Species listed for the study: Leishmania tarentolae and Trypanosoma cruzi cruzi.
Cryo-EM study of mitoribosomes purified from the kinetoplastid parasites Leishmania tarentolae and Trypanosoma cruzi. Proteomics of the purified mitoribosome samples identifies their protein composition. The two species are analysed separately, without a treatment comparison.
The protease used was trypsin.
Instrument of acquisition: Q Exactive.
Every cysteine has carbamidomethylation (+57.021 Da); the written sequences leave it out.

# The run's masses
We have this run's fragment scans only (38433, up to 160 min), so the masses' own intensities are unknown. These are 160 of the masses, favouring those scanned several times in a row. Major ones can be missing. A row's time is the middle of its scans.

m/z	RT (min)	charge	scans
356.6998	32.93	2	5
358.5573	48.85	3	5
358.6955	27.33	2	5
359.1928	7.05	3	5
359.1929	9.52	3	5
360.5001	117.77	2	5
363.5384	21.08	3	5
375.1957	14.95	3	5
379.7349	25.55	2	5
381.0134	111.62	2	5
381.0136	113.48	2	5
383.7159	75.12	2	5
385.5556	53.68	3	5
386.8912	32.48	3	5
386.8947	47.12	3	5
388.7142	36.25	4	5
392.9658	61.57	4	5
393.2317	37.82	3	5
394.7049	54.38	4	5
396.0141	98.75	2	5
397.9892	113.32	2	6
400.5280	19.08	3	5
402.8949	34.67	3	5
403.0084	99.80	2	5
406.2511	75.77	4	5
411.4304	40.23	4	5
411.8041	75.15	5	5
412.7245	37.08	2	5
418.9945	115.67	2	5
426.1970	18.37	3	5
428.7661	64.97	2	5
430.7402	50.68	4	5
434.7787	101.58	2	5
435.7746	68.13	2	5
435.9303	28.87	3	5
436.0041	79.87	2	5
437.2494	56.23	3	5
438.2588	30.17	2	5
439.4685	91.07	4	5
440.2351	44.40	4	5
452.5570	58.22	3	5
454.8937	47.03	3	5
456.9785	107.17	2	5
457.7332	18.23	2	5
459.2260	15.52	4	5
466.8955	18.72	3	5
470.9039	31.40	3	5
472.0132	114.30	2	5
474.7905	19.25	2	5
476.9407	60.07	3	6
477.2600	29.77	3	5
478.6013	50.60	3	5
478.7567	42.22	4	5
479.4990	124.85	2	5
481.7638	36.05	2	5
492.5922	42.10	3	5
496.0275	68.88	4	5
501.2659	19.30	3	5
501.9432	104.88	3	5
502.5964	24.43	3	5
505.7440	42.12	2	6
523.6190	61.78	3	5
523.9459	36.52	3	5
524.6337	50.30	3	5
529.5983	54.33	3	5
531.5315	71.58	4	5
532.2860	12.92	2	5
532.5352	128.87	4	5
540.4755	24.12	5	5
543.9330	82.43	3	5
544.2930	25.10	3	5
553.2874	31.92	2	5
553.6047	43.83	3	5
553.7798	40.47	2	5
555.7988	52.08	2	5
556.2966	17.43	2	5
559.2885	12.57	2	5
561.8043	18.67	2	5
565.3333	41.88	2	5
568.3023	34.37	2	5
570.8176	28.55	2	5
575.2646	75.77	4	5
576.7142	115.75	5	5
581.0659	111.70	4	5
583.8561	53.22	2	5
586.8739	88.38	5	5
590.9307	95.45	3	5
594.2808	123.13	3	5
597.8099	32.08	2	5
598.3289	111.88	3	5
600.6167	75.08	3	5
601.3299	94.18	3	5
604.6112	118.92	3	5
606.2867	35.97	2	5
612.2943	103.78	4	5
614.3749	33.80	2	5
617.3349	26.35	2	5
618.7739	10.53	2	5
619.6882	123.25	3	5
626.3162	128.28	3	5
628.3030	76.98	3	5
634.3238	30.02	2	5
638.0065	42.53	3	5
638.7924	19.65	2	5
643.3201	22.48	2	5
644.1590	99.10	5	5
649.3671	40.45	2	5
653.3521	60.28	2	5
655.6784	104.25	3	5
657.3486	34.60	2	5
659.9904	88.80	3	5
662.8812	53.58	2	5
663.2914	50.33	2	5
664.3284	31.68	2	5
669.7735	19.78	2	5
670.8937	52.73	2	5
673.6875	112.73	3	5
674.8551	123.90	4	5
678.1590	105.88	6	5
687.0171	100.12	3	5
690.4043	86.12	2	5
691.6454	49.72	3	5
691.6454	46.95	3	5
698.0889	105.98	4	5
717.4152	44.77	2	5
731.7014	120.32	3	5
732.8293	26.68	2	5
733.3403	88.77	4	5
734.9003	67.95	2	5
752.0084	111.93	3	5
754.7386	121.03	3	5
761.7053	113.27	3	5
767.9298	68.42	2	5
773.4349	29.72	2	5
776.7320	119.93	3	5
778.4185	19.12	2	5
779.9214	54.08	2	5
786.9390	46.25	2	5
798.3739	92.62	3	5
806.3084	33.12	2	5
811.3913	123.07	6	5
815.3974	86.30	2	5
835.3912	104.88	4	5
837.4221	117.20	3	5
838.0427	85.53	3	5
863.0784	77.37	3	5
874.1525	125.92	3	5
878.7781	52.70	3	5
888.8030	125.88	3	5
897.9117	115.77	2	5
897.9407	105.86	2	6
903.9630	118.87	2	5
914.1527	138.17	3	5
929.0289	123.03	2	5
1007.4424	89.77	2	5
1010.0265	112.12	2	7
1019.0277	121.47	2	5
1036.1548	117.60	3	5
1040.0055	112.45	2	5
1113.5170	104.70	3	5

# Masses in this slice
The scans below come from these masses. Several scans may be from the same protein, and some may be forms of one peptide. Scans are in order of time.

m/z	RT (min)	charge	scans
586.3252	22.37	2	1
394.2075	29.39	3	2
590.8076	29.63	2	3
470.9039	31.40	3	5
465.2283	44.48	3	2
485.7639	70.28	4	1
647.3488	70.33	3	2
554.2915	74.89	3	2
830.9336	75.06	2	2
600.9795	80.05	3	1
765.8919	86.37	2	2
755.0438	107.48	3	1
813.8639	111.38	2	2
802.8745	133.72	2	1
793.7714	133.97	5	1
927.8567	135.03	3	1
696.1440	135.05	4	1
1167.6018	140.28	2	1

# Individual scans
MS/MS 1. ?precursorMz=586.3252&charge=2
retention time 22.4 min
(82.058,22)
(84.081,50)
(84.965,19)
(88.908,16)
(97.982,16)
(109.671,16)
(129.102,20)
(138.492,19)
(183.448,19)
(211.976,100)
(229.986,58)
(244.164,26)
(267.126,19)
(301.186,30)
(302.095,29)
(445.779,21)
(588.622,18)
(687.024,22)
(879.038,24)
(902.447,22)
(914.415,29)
Top candidate: LRSPQTTSGPK [0.80]
Ion assignments:
(82.058,22) n/a
(84.081,50) imm(K-NH3)
(84.965,19) n/a
(88.908,16) n/a
(97.982,16) n/a
(109.671,16) n/a
(129.102,20) y1-H2O
(138.492,19) n/a
(183.448,19) n/a
(211.976,100) n/a
(229.986,58) n/a
(244.164,26) y2
(267.126,19) n/a
(301.186,30) y3
(302.095,29) n/a
(445.779,21) n/a
(588.622,18) n/a
(687.024,22) n/a
(879.038,24) n/a
(902.447,22) y9
(914.415,29) n/a

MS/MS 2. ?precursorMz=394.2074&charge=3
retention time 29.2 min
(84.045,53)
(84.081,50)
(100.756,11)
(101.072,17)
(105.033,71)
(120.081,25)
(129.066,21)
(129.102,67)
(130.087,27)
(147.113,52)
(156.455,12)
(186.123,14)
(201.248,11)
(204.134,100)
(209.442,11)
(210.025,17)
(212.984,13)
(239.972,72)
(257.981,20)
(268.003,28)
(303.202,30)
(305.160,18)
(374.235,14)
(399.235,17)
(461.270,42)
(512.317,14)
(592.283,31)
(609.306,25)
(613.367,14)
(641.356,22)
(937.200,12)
Top candidate: SSRFGGQSAVGK [0.99]
Ion assignments:
(84.045,53) imm(Q-NH3)
(84.081,50) imm(K-NH3)
(100.756,11) n/a
(101.072,17) imm(Q)
(105.033,71) n/a
(120.081,25) imm(F)
(129.066,21) n/a
(129.102,67) y1-H2O
(130.087,27) y1-NH3
(147.113,52) y1
(156.455,12) n/a
(186.123,14) y2-H2O
(201.248,11) n/a
(204.134,100) y2
(209.442,11) n/a
(210.025,17) n/a
(212.984,13) n/a
(239.972,72) n/a
(257.981,20) n/a
(268.003,28) n/a
(303.202,30) y3
(305.160,18) n/a
(374.235,14) y4
(399.235,17) n/a
(461.270,42) y5
(512.317,14) n/a
(592.283,31) b6
(609.306,25) n/a
(613.367,14) n/a
(641.356,22) n/a
(937.200,12) n/a

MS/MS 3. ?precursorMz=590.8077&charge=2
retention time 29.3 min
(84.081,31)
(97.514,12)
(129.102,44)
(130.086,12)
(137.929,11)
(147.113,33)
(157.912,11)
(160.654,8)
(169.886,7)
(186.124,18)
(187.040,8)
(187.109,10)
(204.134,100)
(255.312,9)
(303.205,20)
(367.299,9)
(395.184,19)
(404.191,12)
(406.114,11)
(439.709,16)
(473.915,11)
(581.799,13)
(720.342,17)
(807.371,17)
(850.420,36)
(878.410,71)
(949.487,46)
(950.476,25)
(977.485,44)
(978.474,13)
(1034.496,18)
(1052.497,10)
The same neutral mass as scan 2, in a different charge state and at about the same time. Shared peaks include scan 2's y1, y2 and y3.
Top candidate: SSRFGGQSAVGK [0.90]
Ion assignments:
(84.081,31) imm(K-NH3)
(97.514,12) n/a
(129.102,44) y1-H2O
(130.086,12) y1-NH3
(137.929,11) n/a
(147.113,33) y1
(157.912,11) n/a
(160.654,8) n/a
(169.886,7) n/a
(186.124,18) y2-H2O
(187.040,8) n/a
(187.109,10) y2-NH3
(204.134,100) y2
(255.312,9) n/a
(303.205,20) y3
(367.299,9) n/a
(395.184,19) b8-H2O 2+
(404.191,12) b8 2+
(406.114,11) n/a
(439.709,16) b9 2+
(473.915,11) n/a
(581.799,13) parent-H2O 2+
(720.342,17) b7
(807.371,17) b8
(850.420,36) a9
(878.410,71) b9
(949.487,46) a10
(950.476,25) n/a
(977.485,44) b10
(978.474,13) n/a
(1034.496,18) b11
(1052.497,10) n/a

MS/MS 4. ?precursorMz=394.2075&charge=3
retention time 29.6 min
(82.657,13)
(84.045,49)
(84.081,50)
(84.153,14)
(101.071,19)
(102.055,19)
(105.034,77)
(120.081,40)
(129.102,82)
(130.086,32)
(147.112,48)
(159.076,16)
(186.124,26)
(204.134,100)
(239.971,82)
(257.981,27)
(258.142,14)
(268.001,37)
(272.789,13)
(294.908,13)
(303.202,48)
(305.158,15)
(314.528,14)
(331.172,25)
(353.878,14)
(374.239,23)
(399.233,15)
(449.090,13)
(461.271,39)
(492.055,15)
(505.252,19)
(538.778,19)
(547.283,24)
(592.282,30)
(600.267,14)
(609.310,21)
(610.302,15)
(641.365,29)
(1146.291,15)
Same neutral mass as scan 3, in a different charge state and at about the same time. Recurring here: scan 3's y1, y2 and y3.
Top candidate: SSRFGGQSAVGK [0.99]
Ion assignments:
(82.657,13) n/a
(84.045,49) imm(Q-NH3)
(84.081,50) imm(K-NH3)
(84.153,14) n/a
(101.071,19) imm(Q)
(102.055,19) n/a
(105.034,77) n/a
(120.081,40) imm(F)
(129.102,82) y1-H2O
(130.086,32) y1-NH3
(147.112,48) y1
(159.076,16) n/a
(186.124,26) y2-H2O
(204.134,100) y2
(239.971,82) n/a
(257.981,27) n/a
(258.142,14) internal SAV
(268.001,37) n/a
(272.789,13) n/a
(294.908,13) n/a
(303.202,48) y3
(305.158,15) n/a
(314.528,14) n/a
(331.172,25) b3
(353.878,14) n/a
(374.239,23) y4
(399.233,15) n/a
(449.090,13) n/a
(461.271,39) y5
(492.055,15) n/a
(505.252,19) n/a
(538.778,19) y11-NH3 2+
(547.283,24) n/a
(592.282,30) b6
(600.267,14) n/a
(609.310,21) n/a
(610.302,15) n/a
(641.365,29) n/a
(1146.291,15) n/a

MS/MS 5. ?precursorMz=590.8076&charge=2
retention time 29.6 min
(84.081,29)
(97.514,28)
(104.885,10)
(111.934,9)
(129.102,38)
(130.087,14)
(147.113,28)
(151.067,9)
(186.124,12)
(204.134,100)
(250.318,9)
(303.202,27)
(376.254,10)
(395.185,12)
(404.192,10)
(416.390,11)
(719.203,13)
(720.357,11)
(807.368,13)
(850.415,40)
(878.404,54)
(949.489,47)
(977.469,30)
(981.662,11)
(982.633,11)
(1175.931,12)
Same neutral mass as scan 4, at another charge and at about the same time. The peaks in common include that scan's y1, y2 and y3.
Top candidate: SSRFGGQSAVGK [0.90]
Ion assignments:
(84.081,29) imm(K-NH3)
(97.514,28) n/a
(104.885,10) n/a
(111.934,9) n/a
(129.102,38) y1-H2O
(130.087,14) y1-NH3
(147.113,28) y1
(151.067,9) n/a
(186.124,12) y2-H2O
(204.134,100) y2
(250.318,9) n/a
(303.202,27) y3
(376.254,10) n/a
(395.185,12) b8-H2O 2+
(404.192,10) b8 2+
(416.390,11) n/a
(719.203,13) n/a
(720.357,11) n/a
(807.368,13) b8
(850.415,40) a9
(878.404,54) b9
(949.489,47) a10
(977.469,30) b10
(981.662,11) n/a
(982.633,11) n/a
(1175.931,12) n/a

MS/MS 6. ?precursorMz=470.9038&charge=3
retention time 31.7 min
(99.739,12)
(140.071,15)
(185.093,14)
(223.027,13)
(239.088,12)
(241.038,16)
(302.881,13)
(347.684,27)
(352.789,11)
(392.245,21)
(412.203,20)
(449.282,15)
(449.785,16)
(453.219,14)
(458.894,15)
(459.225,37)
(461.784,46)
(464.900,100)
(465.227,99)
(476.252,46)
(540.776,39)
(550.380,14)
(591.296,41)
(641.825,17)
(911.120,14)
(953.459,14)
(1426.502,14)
Top candidate: QTTEKEAERYR [0.99]
Ion assignments:
(99.739,12) n/a
(140.071,15) n/a
(185.093,14) n/a
(223.027,13) n/a
(239.088,12) n/a
(241.038,16) n/a
(302.881,13) n/a
(347.684,27) y5 2+
(352.789,11) n/a
(392.245,21) n/a
(412.203,20) y6 2+
(449.282,15) n/a
(449.785,16) n/a
(453.219,14) n/a
(458.894,15) n/a
(459.225,37) n/a
(461.784,46) n/a
(464.900,100) parent-H2O 3+
(465.227,99) parent-NH3 3+
(476.252,46) y7 2+
(540.776,39) y8 2+
(550.380,14) n/a
(591.296,41) y9 2+
(641.825,17) y10 2+
(911.120,14) n/a
(953.459,14) n/a
(1426.502,14) n/a

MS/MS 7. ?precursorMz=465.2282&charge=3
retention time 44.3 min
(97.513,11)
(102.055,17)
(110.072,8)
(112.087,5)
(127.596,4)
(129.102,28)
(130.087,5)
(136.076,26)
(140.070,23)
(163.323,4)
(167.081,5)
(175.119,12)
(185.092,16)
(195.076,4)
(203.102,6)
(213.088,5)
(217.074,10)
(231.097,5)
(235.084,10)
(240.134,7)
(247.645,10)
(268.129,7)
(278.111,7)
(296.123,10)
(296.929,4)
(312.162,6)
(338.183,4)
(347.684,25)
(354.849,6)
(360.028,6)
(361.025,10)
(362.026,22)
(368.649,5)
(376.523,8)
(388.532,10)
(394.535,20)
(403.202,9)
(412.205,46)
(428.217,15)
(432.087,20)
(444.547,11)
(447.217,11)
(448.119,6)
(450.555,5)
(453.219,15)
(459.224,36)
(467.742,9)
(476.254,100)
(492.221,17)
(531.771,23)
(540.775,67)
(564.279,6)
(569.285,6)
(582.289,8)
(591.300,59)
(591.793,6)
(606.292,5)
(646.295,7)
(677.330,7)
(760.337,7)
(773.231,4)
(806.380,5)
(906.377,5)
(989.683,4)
Relative to scan 6, this peptide measures about 17.03 Da lighter. Recurring here: that scan's y5 2+, y6 2+, y7 2+, y8 2+ and y9 2+.
Top candidate: [Gln->pyro-Glu]-QTTEKEAERYR [0.99]
Ion assignments:
(97.513,11) n/a
(102.055,17) imm(E)
(110.072,8) n/a
(112.087,5) imm(R-NH3)
(127.596,4) n/a
(129.102,28) n/a
(130.087,5) n/a
(136.076,26) imm(Y)
(140.070,23) n/a
(163.323,4) n/a
(167.081,5) n/a
(175.119,12) y1
(185.092,16) a2
(195.076,4) b2-H2O
(203.102,6) internal TT
(213.088,5) b2
(217.074,10) n/a
(231.097,5) internal TE
(235.084,10) n/a
(240.134,7) n/a
(247.645,10) y3 2+
(268.129,7) n/a
(278.111,7) n/a
(296.123,10) b3-H2O
(296.929,4) n/a
(312.162,6) y4 2+
(338.183,4) y2
(347.684,25) y5 2+
(354.849,6) n/a
(360.028,6) n/a
(361.025,10) n/a
(362.026,22) n/a
(368.649,5) n/a
(376.523,8) n/a
(388.532,10) n/a
(394.535,20) y9 3+
(403.202,9) y6-H2O 2+
(412.205,46) y6 2+
(428.217,15) y10 3+
(432.087,20) n/a
(444.547,11) n/a
(447.217,11) n/a
(448.119,6) n/a
(450.555,5) n/a
(453.219,15) n/a
(459.224,36) parent-H2O 3+
(467.742,9) y7-NH3 2+
(476.254,100) y7 2+
(492.221,17) n/a
(531.771,23) y8-H2O 2+
(540.775,67) y8 2+
(564.279,6) n/a
(569.285,6) n/a
(582.289,8) y9-H2O 2+
(591.300,59) y9 2+
(591.793,6) n/a
(606.292,5) y4-NH3
(646.295,7) n/a
(677.330,7) y5-NH3
(760.337,7) n/a
(773.231,4) n/a
(806.380,5) y6-NH3
(906.377,5) n/a
(989.683,4) n/a

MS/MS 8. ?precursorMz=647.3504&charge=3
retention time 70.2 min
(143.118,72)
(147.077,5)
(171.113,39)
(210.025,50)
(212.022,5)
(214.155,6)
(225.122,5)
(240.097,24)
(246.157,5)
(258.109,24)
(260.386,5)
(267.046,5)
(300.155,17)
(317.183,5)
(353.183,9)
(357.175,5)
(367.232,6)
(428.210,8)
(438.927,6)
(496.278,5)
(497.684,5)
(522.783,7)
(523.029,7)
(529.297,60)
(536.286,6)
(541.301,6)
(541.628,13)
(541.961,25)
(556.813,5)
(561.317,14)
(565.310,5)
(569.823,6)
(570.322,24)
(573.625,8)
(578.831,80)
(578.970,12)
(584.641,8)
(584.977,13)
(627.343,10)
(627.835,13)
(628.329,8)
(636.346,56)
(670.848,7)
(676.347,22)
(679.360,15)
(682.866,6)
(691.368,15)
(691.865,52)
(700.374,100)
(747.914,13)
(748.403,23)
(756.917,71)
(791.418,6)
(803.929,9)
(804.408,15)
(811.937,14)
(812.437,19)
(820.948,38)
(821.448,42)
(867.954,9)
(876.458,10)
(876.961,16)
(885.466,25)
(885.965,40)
Top candidate: GLEQLQDVPTSTSRRPR [0.90]
Ion assignments:
(143.118,72) a2
(147.077,5) n/a
(171.113,39) b2
(210.025,50) n/a
(212.022,5) n/a
(214.155,6) n/a
(225.122,5) n/a
(240.097,24) internal EQ-H2O
(246.157,5) n/a
(258.109,24) internal EQ
(260.386,5) n/a
(267.046,5) n/a
(300.155,17) b3
(317.183,5) n/a
(353.183,9) n/a
(357.175,5) internal LQD
(367.232,6) n/a
(428.210,8) b4
(438.927,6) n/a
(496.278,5) n/a
(497.684,5) n/a
(522.783,7) n/a
(523.029,7) n/a
(529.297,60) y9 2+
(536.286,6) n/a
(541.301,6) b5
(541.628,13) n/a
(541.961,25) n/a
(556.813,5) n/a
(561.317,14) n/a
(565.310,5) n/a
(569.823,6) y10-H2O 2+
(570.322,24) y10-NH3 2+
(573.625,8) n/a
(578.831,80) y10 2+
(578.970,12) n/a
(584.641,8) n/a
(584.977,13) n/a
(627.343,10) y11-H2O 2+
(627.835,13) y11-NH3 2+
(628.329,8) n/a
(636.346,56) y11 2+
(670.848,7) n/a
(676.347,22) n/a
(679.360,15) n/a
(682.866,6) n/a
(691.368,15) y12-H2O 2+
(691.865,52) y12-NH3 2+
(700.374,100) y12 2+
(747.914,13) y13-H2O 2+
(748.403,23) y13-NH3 2+
(756.917,71) y13 2+
(791.418,6) n/a
(803.929,9) n/a
(804.408,15) n/a
(811.937,14) y14-H2O 2+
(812.437,19) y14-NH3 2+
(820.948,38) y14 2+
(821.448,42) y14 2+ isotope
(867.954,9) n/a
(876.458,10) y15-H2O 2+
(876.961,16) y15-NH3 2+
(885.466,25) y15 2+
(885.965,40) y15 2+ isotope

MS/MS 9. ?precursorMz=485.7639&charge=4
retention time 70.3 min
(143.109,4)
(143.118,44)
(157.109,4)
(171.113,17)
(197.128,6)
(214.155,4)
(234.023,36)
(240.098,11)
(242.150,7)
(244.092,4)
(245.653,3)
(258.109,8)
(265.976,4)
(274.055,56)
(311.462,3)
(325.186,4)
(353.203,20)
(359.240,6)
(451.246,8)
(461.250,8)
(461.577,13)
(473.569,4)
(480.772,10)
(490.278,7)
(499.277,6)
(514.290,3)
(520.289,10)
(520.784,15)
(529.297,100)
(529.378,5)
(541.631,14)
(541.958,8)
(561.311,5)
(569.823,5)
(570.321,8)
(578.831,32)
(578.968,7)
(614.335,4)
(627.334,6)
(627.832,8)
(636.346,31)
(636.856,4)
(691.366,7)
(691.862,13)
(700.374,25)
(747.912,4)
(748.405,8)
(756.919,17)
The same neutral mass as scan 8, in a different charge state and at about the same time. The peaks in common include scan 8's b2, y9 2+, y10 2+, y11 2+, y12 2+ and y13 2+.
Top candidate: GLEQLQDVPTSTSRRPR [0.90]
Ion assignments:
(143.109,4) n/a
(143.118,44) a2
(157.109,4) y1-H2O
(171.113,17) b2
(197.128,6) internal VP
(214.155,4) internal QL-CO
(234.023,36) n/a
(240.098,11) internal EQ-H2O
(242.150,7) internal QL
(244.092,4) internal QD
(245.653,3) n/a
(258.109,8) internal EQ
(265.976,4) n/a
(274.055,56) n/a
(311.462,3) n/a
(325.186,4) n/a
(353.203,20) y9 3+
(359.240,6) n/a
(451.246,8) n/a
(461.250,8) n/a
(461.577,13) n/a
(473.569,4) n/a
(480.772,10) y8 2+
(490.278,7) n/a
(499.277,6) n/a
(514.290,3) n/a
(520.289,10) y9-H2O 2+
(520.784,15) y9-NH3 2+
(529.297,100) y9 2+
(529.378,5) n/a
(541.631,14) n/a
(541.958,8) n/a
(561.311,5) n/a
(569.823,5) y10-H2O 2+
(570.321,8) y10-NH3 2+
(578.831,32) y10 2+
(578.968,7) n/a
(614.335,4) n/a
(627.334,6) y11-H2O 2+
(627.832,8) y11-NH3 2+
(636.346,31) y11 2+
(636.856,4) n/a
(691.366,7) y12-H2O 2+
(691.862,13) y12-NH3 2+
(700.374,25) y12 2+
(747.912,4) y13-H2O 2+
(748.405,8) y13-NH3 2+
(756.919,17) y13 2+

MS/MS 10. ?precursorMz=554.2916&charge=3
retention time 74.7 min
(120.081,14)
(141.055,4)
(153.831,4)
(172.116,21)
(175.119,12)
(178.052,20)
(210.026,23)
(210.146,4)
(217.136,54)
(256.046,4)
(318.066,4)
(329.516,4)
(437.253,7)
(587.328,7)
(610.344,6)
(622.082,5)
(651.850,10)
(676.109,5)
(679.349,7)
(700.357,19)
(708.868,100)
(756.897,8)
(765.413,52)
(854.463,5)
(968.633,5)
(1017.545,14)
Top candidate: MLNERPLQNQYVR [0.99]
Ion assignments:
(120.081,14) n/a
(141.055,4) n/a
(153.831,4) n/a
(172.116,21) n/a
(175.119,12) y1
(178.052,20) n/a
(210.026,23) n/a
(210.146,4) n/a
(217.136,54) a2
(256.046,4) n/a
(318.066,4) n/a
(329.516,4) n/a
(437.253,7) y3
(587.328,7) y9 2+
(610.344,6) n/a
(622.082,5) n/a
(651.850,10) y10 2+
(676.109,5) n/a
(679.349,7) y5
(700.357,19) y11-NH3 2+
(708.868,100) y11 2+
(756.897,8) y12-NH3 2+
(765.413,52) y12 2+
(854.463,5) b7
(968.633,5) n/a
(1017.545,14) y8

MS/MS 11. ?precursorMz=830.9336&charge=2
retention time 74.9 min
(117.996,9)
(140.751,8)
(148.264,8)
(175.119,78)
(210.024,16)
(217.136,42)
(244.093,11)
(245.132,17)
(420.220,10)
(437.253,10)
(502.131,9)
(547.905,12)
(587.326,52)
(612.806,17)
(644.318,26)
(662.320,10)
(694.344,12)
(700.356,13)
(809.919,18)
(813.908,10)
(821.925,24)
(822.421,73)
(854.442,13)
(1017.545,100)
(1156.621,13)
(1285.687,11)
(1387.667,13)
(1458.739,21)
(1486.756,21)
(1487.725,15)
Same neutral mass as scan 10, in a different charge state and at about the same time. The peaks in common include scan 10's y1, y3, y8 and y9 2+.
Top candidate: MLNERPLQNQYVR [0.99]
Ion assignments:
(117.996,9) n/a
(140.751,8) n/a
(148.264,8) n/a
(175.119,78) y1
(210.024,16) n/a
(217.136,42) a2
(244.093,11) internal NE
(245.132,17) b2
(420.220,10) y3-NH3
(437.253,10) y3
(502.131,9) n/a
(547.905,12) n/a
(587.326,52) y9 2+
(612.806,17) b10 2+
(644.318,26) b5
(662.320,10) y5-NH3
(694.344,12) b11 2+
(700.356,13) y11-NH3 2+
(809.919,18) n/a
(813.908,10) n/a
(821.925,24) parent-H2O 2+
(822.421,73) parent-NH3 2+
(854.442,13) b7
(1017.545,100) y8
(1156.621,13) y9-NH3
(1285.687,11) y10-NH3
(1387.667,13) b11
(1458.739,21) n/a
(1486.756,21) b12
(1487.725,15) n/a

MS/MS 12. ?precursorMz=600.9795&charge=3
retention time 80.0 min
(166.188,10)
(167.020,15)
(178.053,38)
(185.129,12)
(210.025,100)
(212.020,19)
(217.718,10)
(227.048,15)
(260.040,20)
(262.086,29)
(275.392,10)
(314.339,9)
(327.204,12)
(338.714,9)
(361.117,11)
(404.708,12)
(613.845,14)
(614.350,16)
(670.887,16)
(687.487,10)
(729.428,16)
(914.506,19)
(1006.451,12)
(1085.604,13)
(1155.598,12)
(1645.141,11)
Top candidate: TCEALAAAVANPKEVTR [0.90]
Ion assignments:
(166.188,10) n/a
(167.020,15) n/a
(178.053,38) n/a
(185.129,12) n/a
(210.025,100) n/a
(212.020,19) n/a
(217.718,10) n/a
(227.048,15) n/a
(260.040,20) n/a
(262.086,29) b2
(275.392,10) n/a
(314.339,9) n/a
(327.204,12) n/a
(338.714,9) n/a
(361.117,11) n/a
(404.708,12) n/a
(613.845,14) y12 2+
(614.350,16) y5-H2O
(670.887,16) n/a
(687.487,10) n/a
(729.428,16) y6
(914.506,19) y8
(1006.451,12) n/a
(1085.604,13) n/a
(1155.598,12) n/a
(1645.141,11) n/a

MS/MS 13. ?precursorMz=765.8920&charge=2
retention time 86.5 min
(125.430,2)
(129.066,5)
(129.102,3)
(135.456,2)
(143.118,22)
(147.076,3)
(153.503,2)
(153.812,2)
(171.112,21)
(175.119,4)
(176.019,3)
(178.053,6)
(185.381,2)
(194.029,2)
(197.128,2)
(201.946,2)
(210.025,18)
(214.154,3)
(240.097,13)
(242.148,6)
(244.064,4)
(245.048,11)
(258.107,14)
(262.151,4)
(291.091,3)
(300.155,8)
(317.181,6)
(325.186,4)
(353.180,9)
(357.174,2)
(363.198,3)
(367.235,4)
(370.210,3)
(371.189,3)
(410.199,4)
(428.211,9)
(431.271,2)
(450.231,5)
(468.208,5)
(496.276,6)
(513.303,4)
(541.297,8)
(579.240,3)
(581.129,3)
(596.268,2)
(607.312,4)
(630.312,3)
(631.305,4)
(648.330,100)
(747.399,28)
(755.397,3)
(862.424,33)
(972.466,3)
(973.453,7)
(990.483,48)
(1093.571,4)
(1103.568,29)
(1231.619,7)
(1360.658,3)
Relative to scan 8, this peptide measures about 409.26 Da lighter. The peaks in common include scan 8's b2, b3, b4 and b5.
Top candidate: GLEQLQDVPTSTSR [0.99]
Ion assignments:
(125.430,2) n/a
(129.066,5) n/a
(129.102,3) n/a
(135.456,2) n/a
(143.118,22) a2
(147.076,3) n/a
(153.503,2) n/a
(153.812,2) n/a
(171.112,21) b2
(175.119,4) y1
(176.019,3) n/a
(178.053,6) n/a
(185.381,2) n/a
(194.029,2) n/a
(197.128,2) internal VP
(201.946,2) n/a
(210.025,18) n/a
(214.154,3) internal QL-CO
(240.097,13) internal EQ-H2O
(242.148,6) internal QL
(244.064,4) n/a
(245.048,11) n/a
(258.107,14) internal EQ
(262.151,4) y2
(291.091,3) n/a
(300.155,8) b3
(317.181,6) n/a
(325.186,4) n/a
(353.180,9) internal LEQ-H2O
(357.174,2) internal LQD
(363.198,3) y3
(367.235,4) n/a
(370.210,3) internal QLQ
(371.189,3) internal LEQ
(410.199,4) b4-H2O
(428.211,9) b4
(431.271,2) n/a
(450.231,5) y4
(468.208,5) n/a
(496.276,6) n/a
(513.303,4) a5
(541.297,8) b5
(579.240,3) n/a
(581.129,3) n/a
(596.268,2) n/a
(607.312,4) y11-H2O 2+
(630.312,3) n/a
(631.305,4) y6-NH3
(648.330,100) y6
(747.399,28) y7
(755.397,3) n/a
(862.424,33) y8
(972.466,3) y9-H2O
(973.453,7) y9-NH3
(990.483,48) y9
(1093.571,4) n/a
(1103.568,29) y10
(1231.619,7) y11
(1360.658,3) y12

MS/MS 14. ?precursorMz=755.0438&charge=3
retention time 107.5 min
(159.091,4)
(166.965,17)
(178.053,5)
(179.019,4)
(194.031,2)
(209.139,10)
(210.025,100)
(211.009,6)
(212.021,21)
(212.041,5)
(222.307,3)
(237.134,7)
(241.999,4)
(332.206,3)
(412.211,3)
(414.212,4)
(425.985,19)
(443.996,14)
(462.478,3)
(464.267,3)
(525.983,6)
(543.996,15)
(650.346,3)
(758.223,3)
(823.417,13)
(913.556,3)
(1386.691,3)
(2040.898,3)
Top candidate: HVLNWLNYDGNLPNHNSVR via the M+1 peak [0.60]
Ion assignments:
(159.091,4) imm(W)
(166.965,17) n/a
(178.053,5) n/a
(179.019,4) n/a
(194.031,2) n/a
(209.139,10) a2
(210.025,100) n/a
(211.009,6) n/a
(212.021,21) n/a
(212.041,5) n/a
(222.307,3) n/a
(237.134,7) b2
(241.999,4) n/a
(332.206,3) b3-H2O
(412.211,3) y7 2+
(414.212,4) n/a
(425.985,19) n/a
(443.996,14) n/a
(462.478,3) n/a
(464.267,3) b4
(525.983,6) n/a
(543.996,15) n/a
(650.346,3) b5
(758.223,3) n/a
(823.417,13) y7
(913.556,3) n/a
(1386.691,3) n/a
(2040.898,3) n/a

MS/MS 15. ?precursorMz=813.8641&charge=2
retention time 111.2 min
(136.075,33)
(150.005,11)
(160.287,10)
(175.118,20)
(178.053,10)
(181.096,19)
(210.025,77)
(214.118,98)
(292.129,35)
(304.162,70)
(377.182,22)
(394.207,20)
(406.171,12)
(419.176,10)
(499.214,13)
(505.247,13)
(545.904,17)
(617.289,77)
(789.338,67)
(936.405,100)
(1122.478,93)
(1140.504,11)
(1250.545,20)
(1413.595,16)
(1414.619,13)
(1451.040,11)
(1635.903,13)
Top candidate: VNYQWFGDTPDER [0.99]
Ion assignments:
(136.075,33) imm(Y)
(150.005,11) n/a
(160.287,10) n/a
(175.118,20) y1
(178.053,10) n/a
(181.096,19) n/a
(210.025,77) n/a
(214.118,98) b2
(292.129,35) internal YQ
(304.162,70) y2
(377.182,22) b3
(394.207,20) n/a
(406.171,12) internal NYQ
(419.176,10) n/a
(499.214,13) y4-NH3
(505.247,13) n/a
(545.904,17) n/a
(617.289,77) y5
(789.338,67) y7
(936.405,100) y8
(1122.478,93) y9
(1140.504,11) n/a
(1250.545,20) y10
(1413.595,16) y11
(1414.619,13) n/a
(1451.040,11) n/a
(1635.903,13) n/a

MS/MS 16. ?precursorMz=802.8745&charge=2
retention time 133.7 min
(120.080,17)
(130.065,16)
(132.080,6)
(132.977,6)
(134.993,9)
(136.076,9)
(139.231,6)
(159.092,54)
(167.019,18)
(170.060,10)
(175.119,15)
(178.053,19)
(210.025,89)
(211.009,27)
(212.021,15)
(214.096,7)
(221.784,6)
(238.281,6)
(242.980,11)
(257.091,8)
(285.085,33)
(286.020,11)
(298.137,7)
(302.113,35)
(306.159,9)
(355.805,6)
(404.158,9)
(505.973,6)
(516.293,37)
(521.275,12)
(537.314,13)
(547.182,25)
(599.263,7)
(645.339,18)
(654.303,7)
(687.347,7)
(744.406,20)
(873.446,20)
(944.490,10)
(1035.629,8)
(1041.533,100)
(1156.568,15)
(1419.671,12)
Top candidate: WDFDPAEVEPIMR [0.99]
Ion assignments:
(120.080,17) imm(F)
(130.065,16) n/a
(132.080,6) n/a
(132.977,6) n/a
(134.993,9) n/a
(136.076,9) n/a
(139.231,6) n/a
(159.092,54) imm(W)
(167.019,18) n/a
(170.060,10) n/a
(175.119,15) y1
(178.053,19) n/a
(210.025,89) n/a
(211.009,27) n/a
(212.021,15) n/a
(214.096,7) n/a
(221.784,6) n/a
(238.281,6) n/a
(242.980,11) n/a
(257.091,8) n/a
(285.085,33) n/a
(286.020,11) n/a
(298.137,7) internal PAE
(302.113,35) b2
(306.159,9) y2
(355.805,6) n/a
(404.158,9) n/a
(505.973,6) n/a
(516.293,37) y4
(521.275,12) y9 2+
(537.314,13) n/a
(547.182,25) n/a
(599.263,7) n/a
(645.339,18) y5
(654.303,7) n/a
(687.347,7) n/a
(744.406,20) y6
(873.446,20) y7
(944.490,10) y8
(1035.629,8) n/a
(1041.533,100) y9
(1156.568,15) y10
(1419.671,12) n/a

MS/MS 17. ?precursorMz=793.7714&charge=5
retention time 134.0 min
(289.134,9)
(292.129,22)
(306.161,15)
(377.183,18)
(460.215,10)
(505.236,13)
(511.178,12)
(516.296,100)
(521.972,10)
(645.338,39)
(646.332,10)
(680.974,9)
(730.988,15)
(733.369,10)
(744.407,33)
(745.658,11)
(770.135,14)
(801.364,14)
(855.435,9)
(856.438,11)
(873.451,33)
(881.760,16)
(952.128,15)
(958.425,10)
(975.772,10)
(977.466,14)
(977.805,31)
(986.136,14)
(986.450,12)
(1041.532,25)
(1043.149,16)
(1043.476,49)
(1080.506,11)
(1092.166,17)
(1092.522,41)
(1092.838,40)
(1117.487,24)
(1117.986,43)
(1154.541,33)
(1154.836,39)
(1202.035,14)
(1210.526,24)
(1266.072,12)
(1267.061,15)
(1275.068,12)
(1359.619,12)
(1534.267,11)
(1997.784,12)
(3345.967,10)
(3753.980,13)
Against scan 16, the neutral mass is about 2360.09 Da heavier. The peaks in common include scan 16's y2, y4, y5, y6, y7 and y9.
Top candidate: VNYQWFGDTPDERCSHLVRWDFDPAEVEPIMR [0.90]
Ion assignments:
(289.134,9) y2-NH3
(292.129,22) n/a
(306.161,15) y2
(377.183,18) b3
(460.215,10) n/a
(505.236,13) b4
(511.178,12) n/a
(516.296,100) y4
(521.972,10) n/a
(645.338,39) y5
(646.332,10) n/a
(680.974,9) n/a
(730.988,15) n/a
(733.369,10) n/a
(744.407,33) y6
(745.658,11) n/a
(770.135,14) n/a
(801.364,14) n/a
(855.435,9) y7-H2O
(856.438,11) y7-NH3
(873.451,33) y7
(881.760,16) n/a
(952.128,15) y23 3+
(958.425,10) n/a
(975.772,10) n/a
(977.466,14) n/a
(977.805,31) n/a
(986.136,14) n/a
(986.450,12) n/a
(1041.532,25) y9
(1043.149,16) y26 3+
(1043.476,49) y26 3+ isotope
(1080.506,11) n/a
(1092.166,17) y27 3+
(1092.522,41) n/a
(1092.838,40) n/a
(1117.487,24) n/a
(1117.986,43) n/a
(1154.541,33) n/a
(1154.836,39) n/a
(1202.035,14) n/a
(1210.526,24) n/a
(1266.072,12) n/a
(1267.061,15) n/a
(1275.068,12) n/a
(1359.619,12) n/a
(1534.267,11) n/a
(1997.784,12) n/a
(3345.967,10) n/a
(3753.980,13) n/a

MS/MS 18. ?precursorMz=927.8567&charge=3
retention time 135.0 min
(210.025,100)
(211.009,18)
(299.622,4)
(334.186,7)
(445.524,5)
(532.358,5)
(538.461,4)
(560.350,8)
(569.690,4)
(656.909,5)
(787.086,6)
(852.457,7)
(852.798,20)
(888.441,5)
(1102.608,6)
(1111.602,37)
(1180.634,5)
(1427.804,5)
Top candidate: ILPVHPAAEDTPIDAGVTQLLREVVK [0.60]
Ion assignments:
(210.025,100) n/a
(211.009,18) n/a
(299.622,4) n/a
(334.186,7) internal PVH
(445.524,5) n/a
(532.358,5) a5
(538.461,4) n/a
(560.350,8) b5
(569.690,4) n/a
(656.909,5) y12 2+
(787.086,6) n/a
(852.457,7) n/a
(852.798,20) n/a
(888.441,5) n/a
(1102.608,6) y21-H2O 2+
(1111.602,37) y21 2+
(1180.634,5) n/a
(1427.804,5) y13

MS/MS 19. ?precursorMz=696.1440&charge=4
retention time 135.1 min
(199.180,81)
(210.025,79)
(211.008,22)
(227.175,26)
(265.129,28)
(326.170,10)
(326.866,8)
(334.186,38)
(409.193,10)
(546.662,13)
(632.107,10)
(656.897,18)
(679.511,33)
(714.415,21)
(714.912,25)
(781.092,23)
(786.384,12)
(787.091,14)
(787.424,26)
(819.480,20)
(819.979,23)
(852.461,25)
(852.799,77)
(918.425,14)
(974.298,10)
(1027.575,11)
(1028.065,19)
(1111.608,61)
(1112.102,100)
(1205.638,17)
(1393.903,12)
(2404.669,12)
Top candidate: ILPVHPAAEDTPIDAGVTQLLREVVK [0.90]
Ion assignments:
(199.180,81) a2
(210.025,79) n/a
(211.008,22) n/a
(227.175,26) b2
(265.129,28) n/a
(326.170,10) internal PID
(326.866,8) n/a
(334.186,38) internal PVH
(409.193,10) n/a
(546.662,13) y15 3+
(632.107,10) n/a
(656.897,18) y12 2+
(679.511,33) n/a
(714.415,21) y13 2+
(714.912,25) y13 2+ isotope
(781.092,23) n/a
(786.384,12) n/a
(787.091,14) y22 3+
(787.424,26) y22 3+ isotope
(819.480,20) y15 2+
(819.979,23) y15 2+ isotope
(852.461,25) y24 3+
(852.799,77) n/a
(918.425,14) n/a
(974.298,10) n/a
(1027.575,11) y19 2+
(1028.065,19) n/a
(1111.608,61) y21 2+
(1112.102,100) y21 2+ isotope
(1205.638,17) n/a
(1393.903,12) n/a
(2404.669,12) n/a

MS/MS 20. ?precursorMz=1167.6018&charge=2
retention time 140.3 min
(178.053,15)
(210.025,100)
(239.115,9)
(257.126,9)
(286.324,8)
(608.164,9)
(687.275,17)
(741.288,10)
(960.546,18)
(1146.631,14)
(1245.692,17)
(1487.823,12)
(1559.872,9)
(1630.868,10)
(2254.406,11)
Top candidate: QQFGNEAAEIVWPYAVLLER via the M+1 peak [0.90]
Ion assignments:
(178.053,15) n/a
(210.025,100) n/a
(239.115,9) b2-H2O
(257.126,9) b2
(286.324,8) n/a
(608.164,9) n/a
(687.275,17) b6-NH3
(741.288,10) n/a
(960.546,18) y8
(1146.631,14) y9
(1245.692,17) y10
(1487.823,12) y12
(1559.872,9) n/a
(1630.868,10) n/a
(2254.406,11) n/a

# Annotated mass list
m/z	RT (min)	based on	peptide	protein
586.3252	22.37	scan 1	LRSPQTTSGPK (uncertain)	Uncharacterized protein (A0A2V2WDT7), if the peptide is right
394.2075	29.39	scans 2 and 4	SSRFGGQSAVGK	Uncharacterized protein (A0A2V2WDT7)
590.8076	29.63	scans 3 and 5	SSRFGGQSAVGK	Uncharacterized protein (A0A2V2WDT7)
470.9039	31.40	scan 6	QTTEKEAERYR	Uncharacterized protein (A0A2V2WDT7)
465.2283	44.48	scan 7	[Gln->pyro-Glu]-QTTEKEAERYR	Uncharacterized protein (A0A2V2WDT7)
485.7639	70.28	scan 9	GLEQLQDVPTSTSRRPR	Uncharacterized protein (A0A2V2WDT7)
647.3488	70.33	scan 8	GLEQLQDVPTSTSRRPR	Uncharacterized protein (A0A2V2WDT7)
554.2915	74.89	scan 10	MLNERPLQNQYVR	Uncharacterized protein (A0A2V2WDT7)
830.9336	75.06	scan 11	MLNERPLQNQYVR	Uncharacterized protein (A0A2V2WDT7)
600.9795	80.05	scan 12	TCEALAAAVANPKEVTR	Uncharacterized protein (A0A2V2WDT7)
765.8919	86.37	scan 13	GLEQLQDVPTSTSR	Uncharacterized protein (A0A2V2WDT7)
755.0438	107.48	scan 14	HVLNWLNYDGNLPNHNSVR via the M+1 peak (uncertain)	Uncharacterized protein (A0A2V2WDT7), if the peptide is right
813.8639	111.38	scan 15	VNYQWFGDTPDER	Uncharacterized protein (A0A2V2WDT7)
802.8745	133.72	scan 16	WDFDPAEVEPIMR	Uncharacterized protein (A0A2V2WDT7)
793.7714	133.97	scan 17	VNYQWFGDTPDERCSHLVRWDFDPAEVEPIMR	Uncharacterized protein (A0A2V2WDT7)
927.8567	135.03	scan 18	ILPVHPAAEDTPIDAGVTQLLREVVK (uncertain)	Uncharacterized protein (A0A2V2WDT7), if the peptide is right
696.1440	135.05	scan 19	ILPVHPAAEDTPIDAGVTQLLREVVK	Uncharacterized protein (A0A2V2WDT7)
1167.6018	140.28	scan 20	QQFGNEAAEIVWPYAVLLER via the M+1 peak	Uncharacterized protein (A0A2V2WDT7)

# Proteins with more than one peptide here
- Scans 2, 3, 4, 5, 6, 7, 8, 9, 10, 11, 12, 13, 15, 16, 17, 19 and 20: 11 peptides of Uncharacterized protein (C3747_110g63, A0A2V2WDT7, Trypanosoma cruzi). These scans cover residues 28-44, 54-64, 91-110, 186-273 and 330-341 of its 341 residues. Scans 1, 14 and 18 may belong here too.